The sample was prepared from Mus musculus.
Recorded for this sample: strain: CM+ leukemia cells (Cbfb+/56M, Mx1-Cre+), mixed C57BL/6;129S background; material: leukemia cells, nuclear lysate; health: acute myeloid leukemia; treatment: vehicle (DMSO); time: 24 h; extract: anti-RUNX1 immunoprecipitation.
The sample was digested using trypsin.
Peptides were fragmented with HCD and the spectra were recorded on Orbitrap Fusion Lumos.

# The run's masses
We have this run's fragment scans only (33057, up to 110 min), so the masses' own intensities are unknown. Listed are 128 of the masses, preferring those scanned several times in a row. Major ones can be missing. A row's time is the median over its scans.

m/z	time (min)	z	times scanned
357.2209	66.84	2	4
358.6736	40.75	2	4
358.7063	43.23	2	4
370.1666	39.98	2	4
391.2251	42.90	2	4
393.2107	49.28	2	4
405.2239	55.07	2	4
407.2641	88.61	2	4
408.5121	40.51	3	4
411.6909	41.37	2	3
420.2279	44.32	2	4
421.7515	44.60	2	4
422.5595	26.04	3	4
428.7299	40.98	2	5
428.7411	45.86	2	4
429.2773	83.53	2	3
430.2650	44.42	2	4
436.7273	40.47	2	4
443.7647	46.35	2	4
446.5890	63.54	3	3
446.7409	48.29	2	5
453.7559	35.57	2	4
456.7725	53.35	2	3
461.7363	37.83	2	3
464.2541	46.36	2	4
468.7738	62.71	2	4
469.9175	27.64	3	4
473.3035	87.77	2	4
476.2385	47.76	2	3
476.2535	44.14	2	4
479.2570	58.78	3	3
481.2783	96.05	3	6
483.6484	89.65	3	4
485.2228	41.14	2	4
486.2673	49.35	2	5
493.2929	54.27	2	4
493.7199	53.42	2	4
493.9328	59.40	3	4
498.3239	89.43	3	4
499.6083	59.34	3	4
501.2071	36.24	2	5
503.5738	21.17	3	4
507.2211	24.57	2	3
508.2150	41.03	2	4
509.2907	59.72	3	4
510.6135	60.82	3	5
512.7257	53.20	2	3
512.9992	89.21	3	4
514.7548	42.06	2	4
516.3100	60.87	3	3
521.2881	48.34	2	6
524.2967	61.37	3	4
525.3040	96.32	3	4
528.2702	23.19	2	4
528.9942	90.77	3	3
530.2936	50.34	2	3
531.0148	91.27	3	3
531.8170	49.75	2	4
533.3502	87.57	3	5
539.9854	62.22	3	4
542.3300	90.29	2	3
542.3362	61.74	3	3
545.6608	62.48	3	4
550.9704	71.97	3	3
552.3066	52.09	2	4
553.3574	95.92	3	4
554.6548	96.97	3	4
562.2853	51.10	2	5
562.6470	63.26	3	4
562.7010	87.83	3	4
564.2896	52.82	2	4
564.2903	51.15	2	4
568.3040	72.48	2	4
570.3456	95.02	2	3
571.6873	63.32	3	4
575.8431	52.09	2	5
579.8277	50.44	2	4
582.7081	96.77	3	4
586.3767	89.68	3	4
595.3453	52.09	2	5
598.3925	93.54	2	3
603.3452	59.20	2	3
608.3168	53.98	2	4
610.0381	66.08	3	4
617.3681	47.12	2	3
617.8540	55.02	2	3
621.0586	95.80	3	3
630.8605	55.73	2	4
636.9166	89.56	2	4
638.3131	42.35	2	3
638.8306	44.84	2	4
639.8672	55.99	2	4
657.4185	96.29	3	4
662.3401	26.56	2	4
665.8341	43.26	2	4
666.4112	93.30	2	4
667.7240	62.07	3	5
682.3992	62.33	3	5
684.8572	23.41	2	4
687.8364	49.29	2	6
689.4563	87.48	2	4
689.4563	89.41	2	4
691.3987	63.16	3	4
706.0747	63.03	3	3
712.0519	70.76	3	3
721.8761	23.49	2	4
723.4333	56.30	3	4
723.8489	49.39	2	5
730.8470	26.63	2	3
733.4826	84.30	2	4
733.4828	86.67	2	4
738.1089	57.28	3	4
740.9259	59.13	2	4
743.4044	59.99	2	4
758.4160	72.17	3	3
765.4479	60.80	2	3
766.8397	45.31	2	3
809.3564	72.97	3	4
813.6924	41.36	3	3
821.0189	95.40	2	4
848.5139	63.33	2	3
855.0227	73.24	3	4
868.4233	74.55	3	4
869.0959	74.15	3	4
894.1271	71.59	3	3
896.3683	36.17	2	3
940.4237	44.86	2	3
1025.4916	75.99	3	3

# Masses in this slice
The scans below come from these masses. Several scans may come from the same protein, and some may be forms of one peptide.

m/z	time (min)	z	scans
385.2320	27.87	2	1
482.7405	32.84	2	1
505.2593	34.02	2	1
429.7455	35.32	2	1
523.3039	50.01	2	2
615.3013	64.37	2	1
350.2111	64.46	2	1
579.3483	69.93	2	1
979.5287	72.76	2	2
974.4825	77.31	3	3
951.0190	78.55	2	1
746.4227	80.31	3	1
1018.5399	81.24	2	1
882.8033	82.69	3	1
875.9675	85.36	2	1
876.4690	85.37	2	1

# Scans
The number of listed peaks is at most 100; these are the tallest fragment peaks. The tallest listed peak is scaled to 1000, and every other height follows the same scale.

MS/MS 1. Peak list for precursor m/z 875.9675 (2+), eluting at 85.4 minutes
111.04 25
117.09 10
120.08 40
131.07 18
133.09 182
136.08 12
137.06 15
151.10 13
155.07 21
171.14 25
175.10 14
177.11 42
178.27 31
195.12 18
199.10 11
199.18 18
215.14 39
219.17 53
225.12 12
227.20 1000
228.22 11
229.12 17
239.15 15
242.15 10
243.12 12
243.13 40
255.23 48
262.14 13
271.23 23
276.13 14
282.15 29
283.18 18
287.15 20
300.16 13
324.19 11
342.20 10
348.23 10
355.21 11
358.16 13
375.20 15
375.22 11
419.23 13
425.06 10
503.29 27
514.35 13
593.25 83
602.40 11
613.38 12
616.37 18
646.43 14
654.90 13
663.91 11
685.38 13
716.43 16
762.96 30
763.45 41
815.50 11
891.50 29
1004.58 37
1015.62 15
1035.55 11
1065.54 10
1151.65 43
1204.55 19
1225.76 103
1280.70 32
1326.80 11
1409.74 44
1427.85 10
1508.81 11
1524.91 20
Ranked matches: {"ELVEEFLQFLQLDK": "secure"}
From: Condensin-2 complex subunit G2 (Ncapg2, Q6DFV1)
Identified fragments: [(120.08, "imm F"), (215.14, "a2"), (225.12, "b2-H2O"), (243.13, "b2"), (262.14, "y2"), (324.19, "b3-H2O"), (342.20, "b3"), (375.22, "y3"), (503.29, "y4"), (616.37, "y5"), (763.45, "y6"), (891.50, "y7"), (1004.58, "y8"), (1151.65, "y9"), (1280.70, "y10"), (1409.74, "y11"), (1508.81, "y12")]

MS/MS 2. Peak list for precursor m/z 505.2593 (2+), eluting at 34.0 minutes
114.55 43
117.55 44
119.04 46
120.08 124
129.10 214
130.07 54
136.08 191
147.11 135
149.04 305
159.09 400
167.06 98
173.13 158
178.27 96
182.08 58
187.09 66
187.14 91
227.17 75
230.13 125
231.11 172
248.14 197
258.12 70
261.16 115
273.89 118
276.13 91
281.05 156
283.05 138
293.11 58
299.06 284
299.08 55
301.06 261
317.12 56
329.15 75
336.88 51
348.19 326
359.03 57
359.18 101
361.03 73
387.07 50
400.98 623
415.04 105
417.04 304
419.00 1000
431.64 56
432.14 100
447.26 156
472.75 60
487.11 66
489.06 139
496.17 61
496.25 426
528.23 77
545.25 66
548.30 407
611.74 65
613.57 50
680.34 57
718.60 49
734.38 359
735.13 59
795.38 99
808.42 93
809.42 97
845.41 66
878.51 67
Ranked matches: {"QFWTVSNK": "secure"}
From: Integrator complex subunit 8 (Ints8, Q80V86)
Identified fragments: [(120.08, "imm F"), (129.10, "y1-H2O"), (147.11, "y1"), (159.09, "imm W"), (248.14, "a2"), (258.12, "b2-H2O"), (261.16, "y2"), (276.13, "b2"), (348.19, "y3"), (359.18, "y6-NH3 2+"), (447.26, "y4"), (496.25, "p-H2O 2+"), (545.25, "b4-H2O"), (548.30, "y5"), (734.38, "y6")]

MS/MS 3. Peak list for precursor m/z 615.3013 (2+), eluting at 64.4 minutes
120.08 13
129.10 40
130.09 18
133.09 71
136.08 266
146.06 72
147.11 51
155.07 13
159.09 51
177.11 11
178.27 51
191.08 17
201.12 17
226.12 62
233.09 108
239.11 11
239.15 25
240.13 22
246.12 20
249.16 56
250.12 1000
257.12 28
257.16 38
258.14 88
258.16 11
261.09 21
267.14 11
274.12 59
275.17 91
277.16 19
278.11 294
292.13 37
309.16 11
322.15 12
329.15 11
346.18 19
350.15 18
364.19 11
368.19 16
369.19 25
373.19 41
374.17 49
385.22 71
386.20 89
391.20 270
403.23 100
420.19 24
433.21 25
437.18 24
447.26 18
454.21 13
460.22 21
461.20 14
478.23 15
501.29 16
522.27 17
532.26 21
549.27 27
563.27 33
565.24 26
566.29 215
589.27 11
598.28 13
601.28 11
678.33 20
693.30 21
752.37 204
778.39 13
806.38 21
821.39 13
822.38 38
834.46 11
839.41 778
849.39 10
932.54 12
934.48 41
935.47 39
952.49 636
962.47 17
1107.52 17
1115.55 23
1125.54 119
Ranked matches: {"NYLSWYQQK": "secure"}
From: Immunoglobulin kappa variable 8-18 (Igkv8-18, A0A0B4J1J3)
Identified fragments: [(129.10, "y1-H2O"), (130.09, "y1-NH3"), (136.08, "imm Y"), (147.11, "y1"), (159.09, "imm W"), (201.12, "internal LS"), (246.12, "internal SW-CO"), (249.16, "internal YL-CO"), (250.12, "a2"), (257.12, "internal QQ"), (257.16, "y2-H2O"), (258.14, "y2-NH3"), (261.09, "b2-NH3"), (274.12, "internal SW"), (275.17, "y2"), (277.16, "internal YL"), (278.11, "b2"), (292.13, "internal YQ"), (322.15, "internal WY-CO"), (346.18, "internal YLS-H2O"), (350.15, "internal WY"), (364.19, "internal YLS"), (373.19, "b3-H2O"), (374.17, "b3-NH3"), (385.22, "y3-H2O"), (386.20, "y3-NH3"), (391.20, "b3"), (403.23, "y3"), (420.19, "internal YQQ"), (437.18, "internal SWY"), (460.22, "b4-H2O"), (461.20, "b4-NH3"), (478.23, "b4"), (549.27, "y4-NH3"), (565.24, "internal SWYQ"), (566.29, "y4"), (752.37, "y5"), (821.39, "y6-H2O"), (822.38, "y6-NH3"), (839.41, "y6"), (934.48, "y7-H2O"), (935.47, "y7-NH3"), (952.49, "y7"), (1115.55, "y8")]

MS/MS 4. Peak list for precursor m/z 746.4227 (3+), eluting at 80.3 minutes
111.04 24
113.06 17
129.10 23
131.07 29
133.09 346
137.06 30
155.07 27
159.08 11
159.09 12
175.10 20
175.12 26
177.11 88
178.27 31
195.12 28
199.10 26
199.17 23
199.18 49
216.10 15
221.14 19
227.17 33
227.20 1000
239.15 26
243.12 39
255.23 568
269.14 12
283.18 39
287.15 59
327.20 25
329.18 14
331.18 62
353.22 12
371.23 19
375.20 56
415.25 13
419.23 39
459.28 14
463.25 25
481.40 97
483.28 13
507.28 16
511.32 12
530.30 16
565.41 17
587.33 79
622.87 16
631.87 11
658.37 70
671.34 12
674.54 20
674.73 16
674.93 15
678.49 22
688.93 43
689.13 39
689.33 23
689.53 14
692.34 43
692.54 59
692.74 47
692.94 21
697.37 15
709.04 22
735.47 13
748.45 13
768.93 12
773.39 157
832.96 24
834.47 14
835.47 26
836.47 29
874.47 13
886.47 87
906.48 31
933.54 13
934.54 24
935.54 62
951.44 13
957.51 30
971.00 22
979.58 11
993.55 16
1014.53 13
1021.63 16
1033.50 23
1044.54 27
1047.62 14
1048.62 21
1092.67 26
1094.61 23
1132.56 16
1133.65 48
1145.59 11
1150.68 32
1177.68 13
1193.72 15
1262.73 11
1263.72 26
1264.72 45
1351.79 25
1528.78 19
Ranked matches: {"KPLLLILDDATSALDAGNQLR": "probable"}
From: Antigen peptide transporter 1 (Tap1, P21958)
Identified fragments: [(175.12, "y1"), (511.32, "b9 2+"), (530.30, "y4"), (565.41, "b5"), (587.33, "y5"), (631.87, "b12-H2O 2+"), (658.37, "y6"), (678.49, "b6"), (773.39, "y7"), (886.47, "y8"), (957.51, "y9"), (1021.63, "b9"), (1044.54, "y10"), (1092.67, "b10"), (1145.59, "y11"), (1193.72, "b11"), (1262.73, "b12-H2O"), (1263.72, "b12-NH3"), (1351.79, "b13")]

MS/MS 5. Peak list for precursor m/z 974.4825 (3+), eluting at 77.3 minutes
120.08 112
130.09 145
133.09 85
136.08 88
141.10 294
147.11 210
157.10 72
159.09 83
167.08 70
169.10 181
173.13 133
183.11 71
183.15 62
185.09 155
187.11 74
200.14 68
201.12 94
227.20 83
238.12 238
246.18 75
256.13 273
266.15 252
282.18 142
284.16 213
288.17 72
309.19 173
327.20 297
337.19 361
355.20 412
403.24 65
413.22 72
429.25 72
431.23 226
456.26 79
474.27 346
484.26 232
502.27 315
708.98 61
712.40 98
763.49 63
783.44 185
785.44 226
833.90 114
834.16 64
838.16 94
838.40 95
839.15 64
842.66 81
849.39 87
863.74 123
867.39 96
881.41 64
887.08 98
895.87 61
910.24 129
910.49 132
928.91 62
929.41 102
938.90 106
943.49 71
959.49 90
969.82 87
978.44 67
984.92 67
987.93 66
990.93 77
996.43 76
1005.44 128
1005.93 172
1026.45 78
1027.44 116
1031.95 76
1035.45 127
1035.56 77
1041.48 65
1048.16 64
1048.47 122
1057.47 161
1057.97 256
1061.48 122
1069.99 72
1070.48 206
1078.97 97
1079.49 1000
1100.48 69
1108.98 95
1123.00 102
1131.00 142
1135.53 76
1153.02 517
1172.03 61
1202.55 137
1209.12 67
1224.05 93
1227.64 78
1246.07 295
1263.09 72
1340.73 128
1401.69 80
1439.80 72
Ranked matches: no peptide assigned

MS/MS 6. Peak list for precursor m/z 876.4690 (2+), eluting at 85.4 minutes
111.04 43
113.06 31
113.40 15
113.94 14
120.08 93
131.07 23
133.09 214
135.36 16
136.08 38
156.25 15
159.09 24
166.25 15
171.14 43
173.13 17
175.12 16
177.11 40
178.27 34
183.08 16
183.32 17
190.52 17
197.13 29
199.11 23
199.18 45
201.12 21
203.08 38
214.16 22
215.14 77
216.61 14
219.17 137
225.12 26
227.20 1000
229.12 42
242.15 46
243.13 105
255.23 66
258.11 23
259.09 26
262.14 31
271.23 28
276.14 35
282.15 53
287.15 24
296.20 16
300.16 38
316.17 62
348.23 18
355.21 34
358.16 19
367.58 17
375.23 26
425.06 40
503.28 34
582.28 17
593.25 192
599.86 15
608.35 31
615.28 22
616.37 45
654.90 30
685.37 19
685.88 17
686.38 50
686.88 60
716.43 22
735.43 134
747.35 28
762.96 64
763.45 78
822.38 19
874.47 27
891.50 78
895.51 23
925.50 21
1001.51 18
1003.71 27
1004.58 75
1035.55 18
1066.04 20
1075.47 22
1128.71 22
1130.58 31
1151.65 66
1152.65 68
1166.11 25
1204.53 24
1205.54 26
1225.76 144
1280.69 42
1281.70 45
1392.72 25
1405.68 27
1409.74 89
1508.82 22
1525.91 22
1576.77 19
Ranked matches: {"ELVEEFLQFLQLDK as its M+1 isotope": "secure"}
From: Condensin-2 complex subunit G2 (Ncapg2, Q6DFV1)
Identified fragments: [(120.08, "imm F"), (215.14, "a2"), (225.12, "b2-H2O"), (243.13, "b2"), (262.14, "y2"), (358.16, "internal VEE"), (375.23, "y3"), (503.28, "y4"), (582.28, "b5-H2O"), (616.37, "y5"), (747.35, "b6"), (763.45, "y6"), (874.47, "y7-NH3"), (891.50, "y7"), (1004.58, "y8"), (1151.65, "y9"), (1152.65, "y9 13C"), (1280.69, "y10"), (1281.70, "y10 13C"), (1392.72, "y11-NH3"), (1409.74, "y11"), (1508.82, "y12")]

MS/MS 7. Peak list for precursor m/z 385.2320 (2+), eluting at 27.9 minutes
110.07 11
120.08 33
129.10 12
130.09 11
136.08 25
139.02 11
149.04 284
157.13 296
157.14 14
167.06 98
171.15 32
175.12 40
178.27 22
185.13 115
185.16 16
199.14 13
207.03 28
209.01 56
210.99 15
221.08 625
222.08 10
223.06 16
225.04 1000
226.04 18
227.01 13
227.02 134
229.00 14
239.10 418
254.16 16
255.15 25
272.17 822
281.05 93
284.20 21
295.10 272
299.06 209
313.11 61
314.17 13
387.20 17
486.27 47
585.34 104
Ranked matches: {"ALVVDPR": "secure"}
From: EH domain-containing protein 1 (Ehd1, Q9WVK4)
Identified fragments: [(157.13, "a2"), (175.12, "y1"), (185.13, "b2"), (254.16, "y2-H2O"), (255.15, "y2-NH3"), (272.17, "y2"), (284.20, "b3"), (314.17, "internal VVD"), (387.20, "y3"), (486.27, "y4"), (585.34, "y5")]

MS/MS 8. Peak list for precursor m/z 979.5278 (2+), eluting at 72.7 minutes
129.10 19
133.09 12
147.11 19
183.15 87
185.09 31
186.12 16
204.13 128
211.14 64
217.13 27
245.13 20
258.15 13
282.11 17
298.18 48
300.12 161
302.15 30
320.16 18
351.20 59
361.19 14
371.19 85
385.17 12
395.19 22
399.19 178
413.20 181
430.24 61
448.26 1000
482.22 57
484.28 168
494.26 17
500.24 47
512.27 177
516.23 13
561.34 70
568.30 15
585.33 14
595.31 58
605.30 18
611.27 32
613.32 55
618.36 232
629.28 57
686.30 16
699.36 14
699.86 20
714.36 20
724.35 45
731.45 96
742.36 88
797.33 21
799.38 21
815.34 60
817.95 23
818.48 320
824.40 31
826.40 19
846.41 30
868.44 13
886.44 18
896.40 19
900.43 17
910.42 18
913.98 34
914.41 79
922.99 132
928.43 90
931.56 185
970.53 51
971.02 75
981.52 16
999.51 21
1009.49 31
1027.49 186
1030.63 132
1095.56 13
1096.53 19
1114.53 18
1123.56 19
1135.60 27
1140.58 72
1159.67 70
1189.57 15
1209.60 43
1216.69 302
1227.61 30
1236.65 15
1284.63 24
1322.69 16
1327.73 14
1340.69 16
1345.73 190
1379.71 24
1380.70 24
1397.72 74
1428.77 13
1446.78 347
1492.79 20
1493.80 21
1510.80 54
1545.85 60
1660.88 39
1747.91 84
Ranked matches: {"LPSDVTEGEVISLGLPFGK": "secure"}
From: Polypyrimidine tract-binding protein 1 (Ptbp1, P17225)
Identified fragments: [(129.10, "y1-H2O"), (147.11, "y1"), (183.15, "a2"), (185.09, "internal PS"), (186.12, "y2-H2O"), (204.13, "y2"), (211.14, "b2"), (217.13, "internal PF-CO"), (245.13, "internal PF"), (258.15, "internal SLG"), (282.11, "internal PSD-H2O"), (298.18, "b3"), (300.12, "internal PSD"), (302.15, "internal PFG"), (351.20, "y3"), (395.19, "b4-H2O"), (399.19, "internal PSDV"), (413.20, "b4"), (430.24, "y4-H2O"), (448.26, "y4"), (484.28, "a5"), (494.26, "b5-H2O"), (500.24, "internal PSDVT"), (512.27, "b5"), (561.34, "y5"), (585.33, "a6"), (595.31, "b6-H2O"), (613.32, "b6"), (618.36, "y6"), (629.28, "internal PSDVTE"), (714.36, "a7"), (724.35, "b7-H2O"), (731.45, "y7"), (742.36, "b7"), (799.38, "b8"), (818.48, "y8"), (900.43, "a9"), (910.42, "b9-H2O"), (913.98, "y18-H2O 2+"), (922.99, "y18 2+"), (928.43, "b9"), (931.56, "y9"), (970.53, "p-H2O 2+"), (971.02, "p-H2O 2+ 13C"), (1009.49, "b10-H2O"), (1027.49, "b10"), (1030.63, "y10"), (1140.58, "b11"), (1159.67, "y11"), (1209.60, "b12-H2O"), (1216.69, "y12"), (1227.61, "b12"), (1322.69, "b13-H2O"), (1327.73, "y13-H2O"), (1340.69, "b13"), (1345.73, "y13"), (1379.71, "b14-H2O"), (1380.70, "b14-H2O 13C"), (1397.72, "b14"), (1428.77, "y14-H2O"), (1446.78, "y14"), (1492.79, "b15-H2O"), (1493.80, "b15-H2O 13C"), (1510.80, "b15"), (1545.85, "y15"), (1660.88, "y16"), (1747.91, "y17")]

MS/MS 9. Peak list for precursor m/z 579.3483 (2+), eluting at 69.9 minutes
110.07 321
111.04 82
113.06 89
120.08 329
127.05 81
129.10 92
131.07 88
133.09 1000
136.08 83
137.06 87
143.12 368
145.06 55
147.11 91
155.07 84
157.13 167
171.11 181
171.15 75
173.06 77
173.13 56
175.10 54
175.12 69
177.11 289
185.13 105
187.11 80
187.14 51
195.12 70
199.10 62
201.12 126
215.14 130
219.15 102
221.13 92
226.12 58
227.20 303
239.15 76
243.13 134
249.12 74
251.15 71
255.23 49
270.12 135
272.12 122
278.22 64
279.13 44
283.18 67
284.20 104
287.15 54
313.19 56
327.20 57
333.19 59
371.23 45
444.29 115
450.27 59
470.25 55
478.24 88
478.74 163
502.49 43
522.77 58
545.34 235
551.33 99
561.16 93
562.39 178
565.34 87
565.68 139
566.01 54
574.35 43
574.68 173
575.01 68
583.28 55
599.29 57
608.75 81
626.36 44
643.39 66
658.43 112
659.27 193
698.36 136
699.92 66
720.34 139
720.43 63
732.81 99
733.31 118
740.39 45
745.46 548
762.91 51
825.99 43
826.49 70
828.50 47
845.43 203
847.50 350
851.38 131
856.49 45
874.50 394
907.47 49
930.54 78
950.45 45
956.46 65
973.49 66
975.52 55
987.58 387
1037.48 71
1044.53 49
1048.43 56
Ranked matches: {"AVLESLTGVLR": "secure"}
From: Importin-4 (Ipo4, Q8VI75)
Identified fragments: [(143.12, "a2"), (171.11, "b2"), (175.12, "y1"), (284.20, "b3"), (371.23, "internal LTGV"), (444.29, "y4"), (545.34, "y5"), (658.43, "y6"), (745.46, "y7"), (856.49, "y8-H2O"), (874.50, "y8"), (987.58, "y9")]

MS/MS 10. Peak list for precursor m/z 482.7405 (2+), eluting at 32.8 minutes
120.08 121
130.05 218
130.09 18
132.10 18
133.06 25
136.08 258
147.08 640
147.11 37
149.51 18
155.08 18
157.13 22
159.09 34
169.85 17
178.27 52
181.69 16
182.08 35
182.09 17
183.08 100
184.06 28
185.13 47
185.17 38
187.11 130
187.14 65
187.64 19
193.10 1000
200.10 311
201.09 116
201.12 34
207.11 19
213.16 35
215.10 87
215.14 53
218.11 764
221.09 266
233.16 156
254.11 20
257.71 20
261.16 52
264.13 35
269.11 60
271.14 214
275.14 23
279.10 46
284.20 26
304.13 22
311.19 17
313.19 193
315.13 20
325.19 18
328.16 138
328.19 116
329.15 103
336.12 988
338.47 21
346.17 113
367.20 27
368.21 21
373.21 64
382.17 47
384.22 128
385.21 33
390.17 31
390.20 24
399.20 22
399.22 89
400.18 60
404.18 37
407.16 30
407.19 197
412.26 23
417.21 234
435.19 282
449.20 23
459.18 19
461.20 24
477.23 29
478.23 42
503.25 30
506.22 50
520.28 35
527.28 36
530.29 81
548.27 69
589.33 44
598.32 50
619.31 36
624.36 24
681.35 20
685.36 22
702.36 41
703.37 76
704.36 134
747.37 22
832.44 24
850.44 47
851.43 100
Ranked matches: {"GYDVIAQAQ": "secure"}
From: Eukaryotic initiation factor 4A-I (Eif4a1, P60843) (or a close relative)
Identified fragments: [(130.05, "y1-NH3"), (136.08, "imm Y"), (147.08, "y1"), (157.13, "internal IA-CO"), (185.13, "internal IA"), (185.17, "internal VI-CO"), (187.11, "internal DV-CO"), (193.10, "a2"), (200.10, "y2-H2O"), (201.09, "y2-NH3"), (213.16, "internal VI"), (215.10, "internal DV"), (218.11, "y2"), (221.09, "b2"), (271.14, "internal AQA"), (279.10, "internal YD"), (284.20, "internal VIA"), (313.19, "internal IAQ"), (328.16, "y3-H2O"), (328.19, "internal DVI"), (329.15, "y3-NH3"), (336.12, "b3"), (346.17, "y3"), (384.22, "internal IAQA"), (399.20, "y4-H2O"), (399.22, "internal DVIA"), (400.18, "y4-NH3"), (407.19, "a4"), (412.26, "internal VIAQ"), (417.21, "y4"), (435.19, "b4"), (520.28, "a5"), (530.29, "y5"), (548.27, "b5"), (619.31, "b6"), (747.37, "b7")]

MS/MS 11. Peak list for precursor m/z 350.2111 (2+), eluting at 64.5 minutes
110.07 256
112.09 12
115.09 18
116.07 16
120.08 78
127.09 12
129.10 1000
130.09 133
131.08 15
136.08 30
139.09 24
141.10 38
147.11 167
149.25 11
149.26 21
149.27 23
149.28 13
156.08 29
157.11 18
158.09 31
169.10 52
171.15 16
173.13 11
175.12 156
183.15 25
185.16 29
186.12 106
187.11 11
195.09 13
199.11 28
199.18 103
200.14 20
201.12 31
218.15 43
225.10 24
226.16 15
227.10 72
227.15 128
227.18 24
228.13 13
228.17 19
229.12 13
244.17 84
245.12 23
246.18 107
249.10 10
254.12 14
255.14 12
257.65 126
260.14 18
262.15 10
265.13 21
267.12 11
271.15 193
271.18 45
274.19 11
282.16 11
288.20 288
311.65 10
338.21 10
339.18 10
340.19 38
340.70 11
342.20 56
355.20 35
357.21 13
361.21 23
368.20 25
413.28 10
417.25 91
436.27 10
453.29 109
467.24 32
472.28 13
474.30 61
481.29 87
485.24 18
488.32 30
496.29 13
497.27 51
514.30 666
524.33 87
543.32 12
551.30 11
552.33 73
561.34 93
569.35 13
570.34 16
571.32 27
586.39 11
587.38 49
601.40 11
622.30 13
Ranked matches: {"KGAQAPK": "favoured"}
From: Large ribosomal subunit protein eL29 (Rpl29, P47915), if the peptide is right
Identified fragments: [(129.10, "y1-H2O"), (130.09, "y1-NH3"), (147.11, "y1"), (169.10, "b2-NH3"), (186.12, "b2"), (226.16, "y2-H2O"), (244.17, "y2"), (257.65, "y5 2+"), (497.27, "y5-NH3"), (514.30, "y5"), (571.32, "y6")]

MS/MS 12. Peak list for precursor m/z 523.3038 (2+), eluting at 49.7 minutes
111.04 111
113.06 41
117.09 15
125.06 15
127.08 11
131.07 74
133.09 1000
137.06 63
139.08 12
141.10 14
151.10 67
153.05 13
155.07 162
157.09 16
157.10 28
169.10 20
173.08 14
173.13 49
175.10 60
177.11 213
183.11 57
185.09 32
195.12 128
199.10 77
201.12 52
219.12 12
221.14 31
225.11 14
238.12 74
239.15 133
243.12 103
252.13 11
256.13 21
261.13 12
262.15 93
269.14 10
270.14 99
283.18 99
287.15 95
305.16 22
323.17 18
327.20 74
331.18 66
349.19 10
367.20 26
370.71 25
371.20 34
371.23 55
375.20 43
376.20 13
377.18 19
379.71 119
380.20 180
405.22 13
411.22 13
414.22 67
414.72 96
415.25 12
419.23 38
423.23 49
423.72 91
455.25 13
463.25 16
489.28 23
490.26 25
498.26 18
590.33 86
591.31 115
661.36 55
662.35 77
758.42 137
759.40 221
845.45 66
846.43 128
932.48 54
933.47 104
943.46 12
Ranked matches: {"LSLATAINSR": "favoured"}
From: E3 ubiquitin-protein ligase RNF213 (Rnf213, E9Q555), if the peptide is right
Identified fragments: [(173.13, "a2"), (183.11, "b2-H2O"), (201.12, "b2"), (262.15, "y2"), (376.20, "y3"), (489.28, "y4"), (661.36, "y6")]

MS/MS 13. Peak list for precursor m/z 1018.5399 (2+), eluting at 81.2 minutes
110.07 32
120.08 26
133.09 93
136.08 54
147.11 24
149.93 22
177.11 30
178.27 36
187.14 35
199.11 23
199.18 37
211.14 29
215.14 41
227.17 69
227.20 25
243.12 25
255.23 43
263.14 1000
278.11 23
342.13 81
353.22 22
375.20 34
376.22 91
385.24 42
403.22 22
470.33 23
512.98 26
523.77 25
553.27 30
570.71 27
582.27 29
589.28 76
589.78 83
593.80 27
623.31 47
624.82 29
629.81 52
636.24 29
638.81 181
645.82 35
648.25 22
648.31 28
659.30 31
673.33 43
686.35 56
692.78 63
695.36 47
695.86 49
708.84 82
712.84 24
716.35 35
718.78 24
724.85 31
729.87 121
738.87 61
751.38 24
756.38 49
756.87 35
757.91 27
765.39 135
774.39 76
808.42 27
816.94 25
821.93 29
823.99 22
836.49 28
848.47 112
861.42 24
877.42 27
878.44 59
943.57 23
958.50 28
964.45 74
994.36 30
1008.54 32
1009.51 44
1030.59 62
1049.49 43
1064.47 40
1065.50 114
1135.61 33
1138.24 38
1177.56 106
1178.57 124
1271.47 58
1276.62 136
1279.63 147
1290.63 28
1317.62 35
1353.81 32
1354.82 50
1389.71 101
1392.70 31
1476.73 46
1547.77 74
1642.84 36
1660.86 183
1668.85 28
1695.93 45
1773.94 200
Ranked matches: {"LTEPHLDENQVLSALLPF": "secure"}
From: E3 ubiquitin-protein ligase RNF213 (Rnf213, E9Q555)
Identified fragments: [(110.07, "imm H"), (120.08, "imm F"), (187.14, "a2"), (199.18, "internal LL-CO"), (211.14, "internal LP"), (215.14, "b2"), (227.17, "internal LL"), (263.14, "y2"), (376.22, "y3"), (385.24, "internal LSAL"), (589.28, "b10 2+"), (589.78, "b10 2+ 13C"), (629.81, "b11-H2O 2+"), (638.81, "b11 2+"), (686.35, "b12-H2O 2+"), (695.36, "b12 2+"), (695.86, "b12 2+ 13C"), (729.87, "b13-H2O 2+"), (738.87, "b13 2+"), (765.39, "b14-H2O 2+"), (774.39, "b14 2+"), (821.93, "b15-H2O 2+"), (1049.49, "b9"), (1177.56, "b10"), (1276.62, "b11"), (1389.71, "b12"), (1476.73, "b13"), (1547.77, "b14"), (1642.84, "b15-H2O"), (1660.86, "b15"), (1773.94, "b16")]

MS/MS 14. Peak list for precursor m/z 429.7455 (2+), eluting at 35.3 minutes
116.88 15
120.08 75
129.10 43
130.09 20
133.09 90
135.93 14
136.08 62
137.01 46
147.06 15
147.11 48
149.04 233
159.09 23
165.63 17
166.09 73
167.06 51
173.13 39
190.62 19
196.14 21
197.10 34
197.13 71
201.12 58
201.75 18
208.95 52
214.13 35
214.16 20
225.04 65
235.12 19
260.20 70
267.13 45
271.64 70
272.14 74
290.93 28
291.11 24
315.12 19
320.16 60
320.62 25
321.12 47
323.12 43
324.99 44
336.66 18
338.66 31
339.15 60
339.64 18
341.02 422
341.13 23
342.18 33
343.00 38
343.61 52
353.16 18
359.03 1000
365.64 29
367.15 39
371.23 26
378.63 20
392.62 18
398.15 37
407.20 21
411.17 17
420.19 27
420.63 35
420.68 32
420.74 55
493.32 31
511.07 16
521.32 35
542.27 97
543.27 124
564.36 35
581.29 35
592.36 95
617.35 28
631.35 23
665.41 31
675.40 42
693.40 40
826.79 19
Ranked matches: {"GRPPIATF": "uncertain"}
From: E1A-binding protein p400 (Ep400, Q8CHI8), if the peptide is right
Identified fragments: [(120.08, "imm F"), (166.09, "y1"), (197.10, "b2-NH3"), (214.13, "b2"), (267.13, "y2"), (320.16, "y3-H2O"), (420.74, "p-H2O 2+"), (493.32, "a5"), (521.32, "b5"), (564.36, "a6"), (592.36, "b6"), (665.41, "a7"), (675.40, "b7-H2O"), (693.40, "b7")]

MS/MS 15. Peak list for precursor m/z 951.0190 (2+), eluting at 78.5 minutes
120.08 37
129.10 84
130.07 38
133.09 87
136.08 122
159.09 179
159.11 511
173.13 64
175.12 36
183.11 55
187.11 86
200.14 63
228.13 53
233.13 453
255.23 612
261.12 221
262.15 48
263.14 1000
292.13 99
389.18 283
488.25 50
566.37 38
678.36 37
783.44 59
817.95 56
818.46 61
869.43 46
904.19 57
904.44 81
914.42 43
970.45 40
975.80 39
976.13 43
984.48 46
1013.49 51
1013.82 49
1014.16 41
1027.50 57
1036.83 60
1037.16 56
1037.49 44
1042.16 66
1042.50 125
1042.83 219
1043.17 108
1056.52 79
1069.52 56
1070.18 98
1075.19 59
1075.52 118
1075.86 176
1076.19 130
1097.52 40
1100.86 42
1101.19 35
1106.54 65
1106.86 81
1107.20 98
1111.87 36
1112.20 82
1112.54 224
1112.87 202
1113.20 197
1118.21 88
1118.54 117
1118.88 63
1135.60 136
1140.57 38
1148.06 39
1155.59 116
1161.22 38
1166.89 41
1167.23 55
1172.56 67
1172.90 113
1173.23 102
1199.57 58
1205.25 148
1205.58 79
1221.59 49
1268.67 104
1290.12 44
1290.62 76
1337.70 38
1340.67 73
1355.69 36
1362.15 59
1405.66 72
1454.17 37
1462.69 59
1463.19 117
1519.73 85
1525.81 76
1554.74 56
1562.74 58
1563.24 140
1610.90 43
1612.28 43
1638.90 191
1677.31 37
Ranked matches: {"KLPSDVTEGEVISLGLPF": "favoured"}
From: Polypyrimidine tract-binding protein 1 (Ptbp1, P17225), if the peptide is right
Identified fragments: [(120.08, "imm F"), (263.14, "y2"), (678.36, "b13 2+"), (1056.52, "b10"), (1155.59, "b11"), (1268.67, "b12"), (1337.70, "b13-H2O"), (1355.69, "b13"), (1525.81, "b15"), (1610.90, "a16"), (1638.90, "b16")]

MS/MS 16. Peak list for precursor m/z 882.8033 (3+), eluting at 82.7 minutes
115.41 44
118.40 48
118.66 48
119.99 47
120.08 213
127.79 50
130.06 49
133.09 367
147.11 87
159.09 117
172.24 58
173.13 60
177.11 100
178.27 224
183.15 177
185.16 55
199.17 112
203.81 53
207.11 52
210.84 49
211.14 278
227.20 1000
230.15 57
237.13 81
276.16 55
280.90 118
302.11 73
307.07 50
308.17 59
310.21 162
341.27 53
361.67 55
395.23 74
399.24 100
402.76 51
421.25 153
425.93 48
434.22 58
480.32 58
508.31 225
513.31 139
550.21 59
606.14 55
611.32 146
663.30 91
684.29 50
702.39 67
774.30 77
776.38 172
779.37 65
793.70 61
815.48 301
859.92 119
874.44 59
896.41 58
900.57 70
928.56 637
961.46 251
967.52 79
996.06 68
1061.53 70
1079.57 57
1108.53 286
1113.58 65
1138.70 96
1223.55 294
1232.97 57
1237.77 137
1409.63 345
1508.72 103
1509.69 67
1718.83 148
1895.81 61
Ranked matches: {"VHALPPSLIPLVWDFGQLNDSAEK": "secure"}
From: E3 ubiquitin-protein ligase RNF213 (Rnf213, E9Q555)
Identified fragments: [(120.08, "imm F"), (147.11, "y1"), (159.09, "imm W"), (183.15, "internal LP-CO"), (211.14, "internal LP"), (237.13, "b2"), (276.16, "y2"), (302.11, "internal WD"), (308.17, "b3"), (310.21, "internal PLV"), (395.23, "internal LPPS"), (399.24, "b8-H2O 2+"), (421.25, "b4"), (434.22, "y4"), (508.31, "internal PPSLI"), (513.31, "b10 2+"), (611.32, "internal PLVWD"), (663.30, "y6"), (702.39, "b7"), (776.38, "y7"), (815.48, "b8"), (859.92, "y15 2+"), (900.57, "a9"), (928.56, "b9"), (961.46, "y9"), (1108.53, "y10"), (1113.58, "y20 2+"), (1138.70, "b11"), (1223.55, "y11"), (1237.77, "b12"), (1409.63, "y12"), (1718.83, "y15")]

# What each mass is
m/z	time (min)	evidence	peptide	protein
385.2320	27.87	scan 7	ALVVDPR	Ehd1
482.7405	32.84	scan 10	GYDVIAQAQ	Eif4a1 (or a close relative)
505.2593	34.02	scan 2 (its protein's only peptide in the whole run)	QFWTVSNK	Ints8 (rests on one peptide)
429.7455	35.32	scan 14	GRPPIATF (only a guess)	Ep400, if the peptide is right
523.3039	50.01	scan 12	LSLATAINSR (uncertain)	Rnf213, if the peptide is right
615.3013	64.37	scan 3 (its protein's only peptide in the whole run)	NYLSWYQQK	Igkv8-18 (rests on one peptide)
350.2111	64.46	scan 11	KGAQAPK (uncertain)	Rpl29, if the peptide is right
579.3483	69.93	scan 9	AVLESLTGVLR	Ipo4
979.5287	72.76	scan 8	LPSDVTEGEVISLGLPFGK	Ptbp1
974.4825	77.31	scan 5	no label	-
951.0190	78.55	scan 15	KLPSDVTEGEVISLGLPF (uncertain)	Ptbp1, if the peptide is right
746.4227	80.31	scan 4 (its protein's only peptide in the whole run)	KPLLLILDDATSALDAGNQLR	Tap1 (rests on one peptide)
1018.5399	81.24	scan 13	LTEPHLDENQVLSALLPF	Rnf213
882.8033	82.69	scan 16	VHALPPSLIPLVWDFGQLNDSAEK	Rnf213
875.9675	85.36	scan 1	ELVEEFLQFLQLDK	Ncapg2
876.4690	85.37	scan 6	ELVEEFLQFLQLDK as its M+1 isotope	Ncapg2

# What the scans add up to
- Scans 13 and 16: 2 peptides of E3 ubiquitin-protein ligase RNF213 (Rnf213, E9Q555). These scans cover residues 1987-2004 and 2529-2552 of its 5148 residues. Scan 12 may belong here too.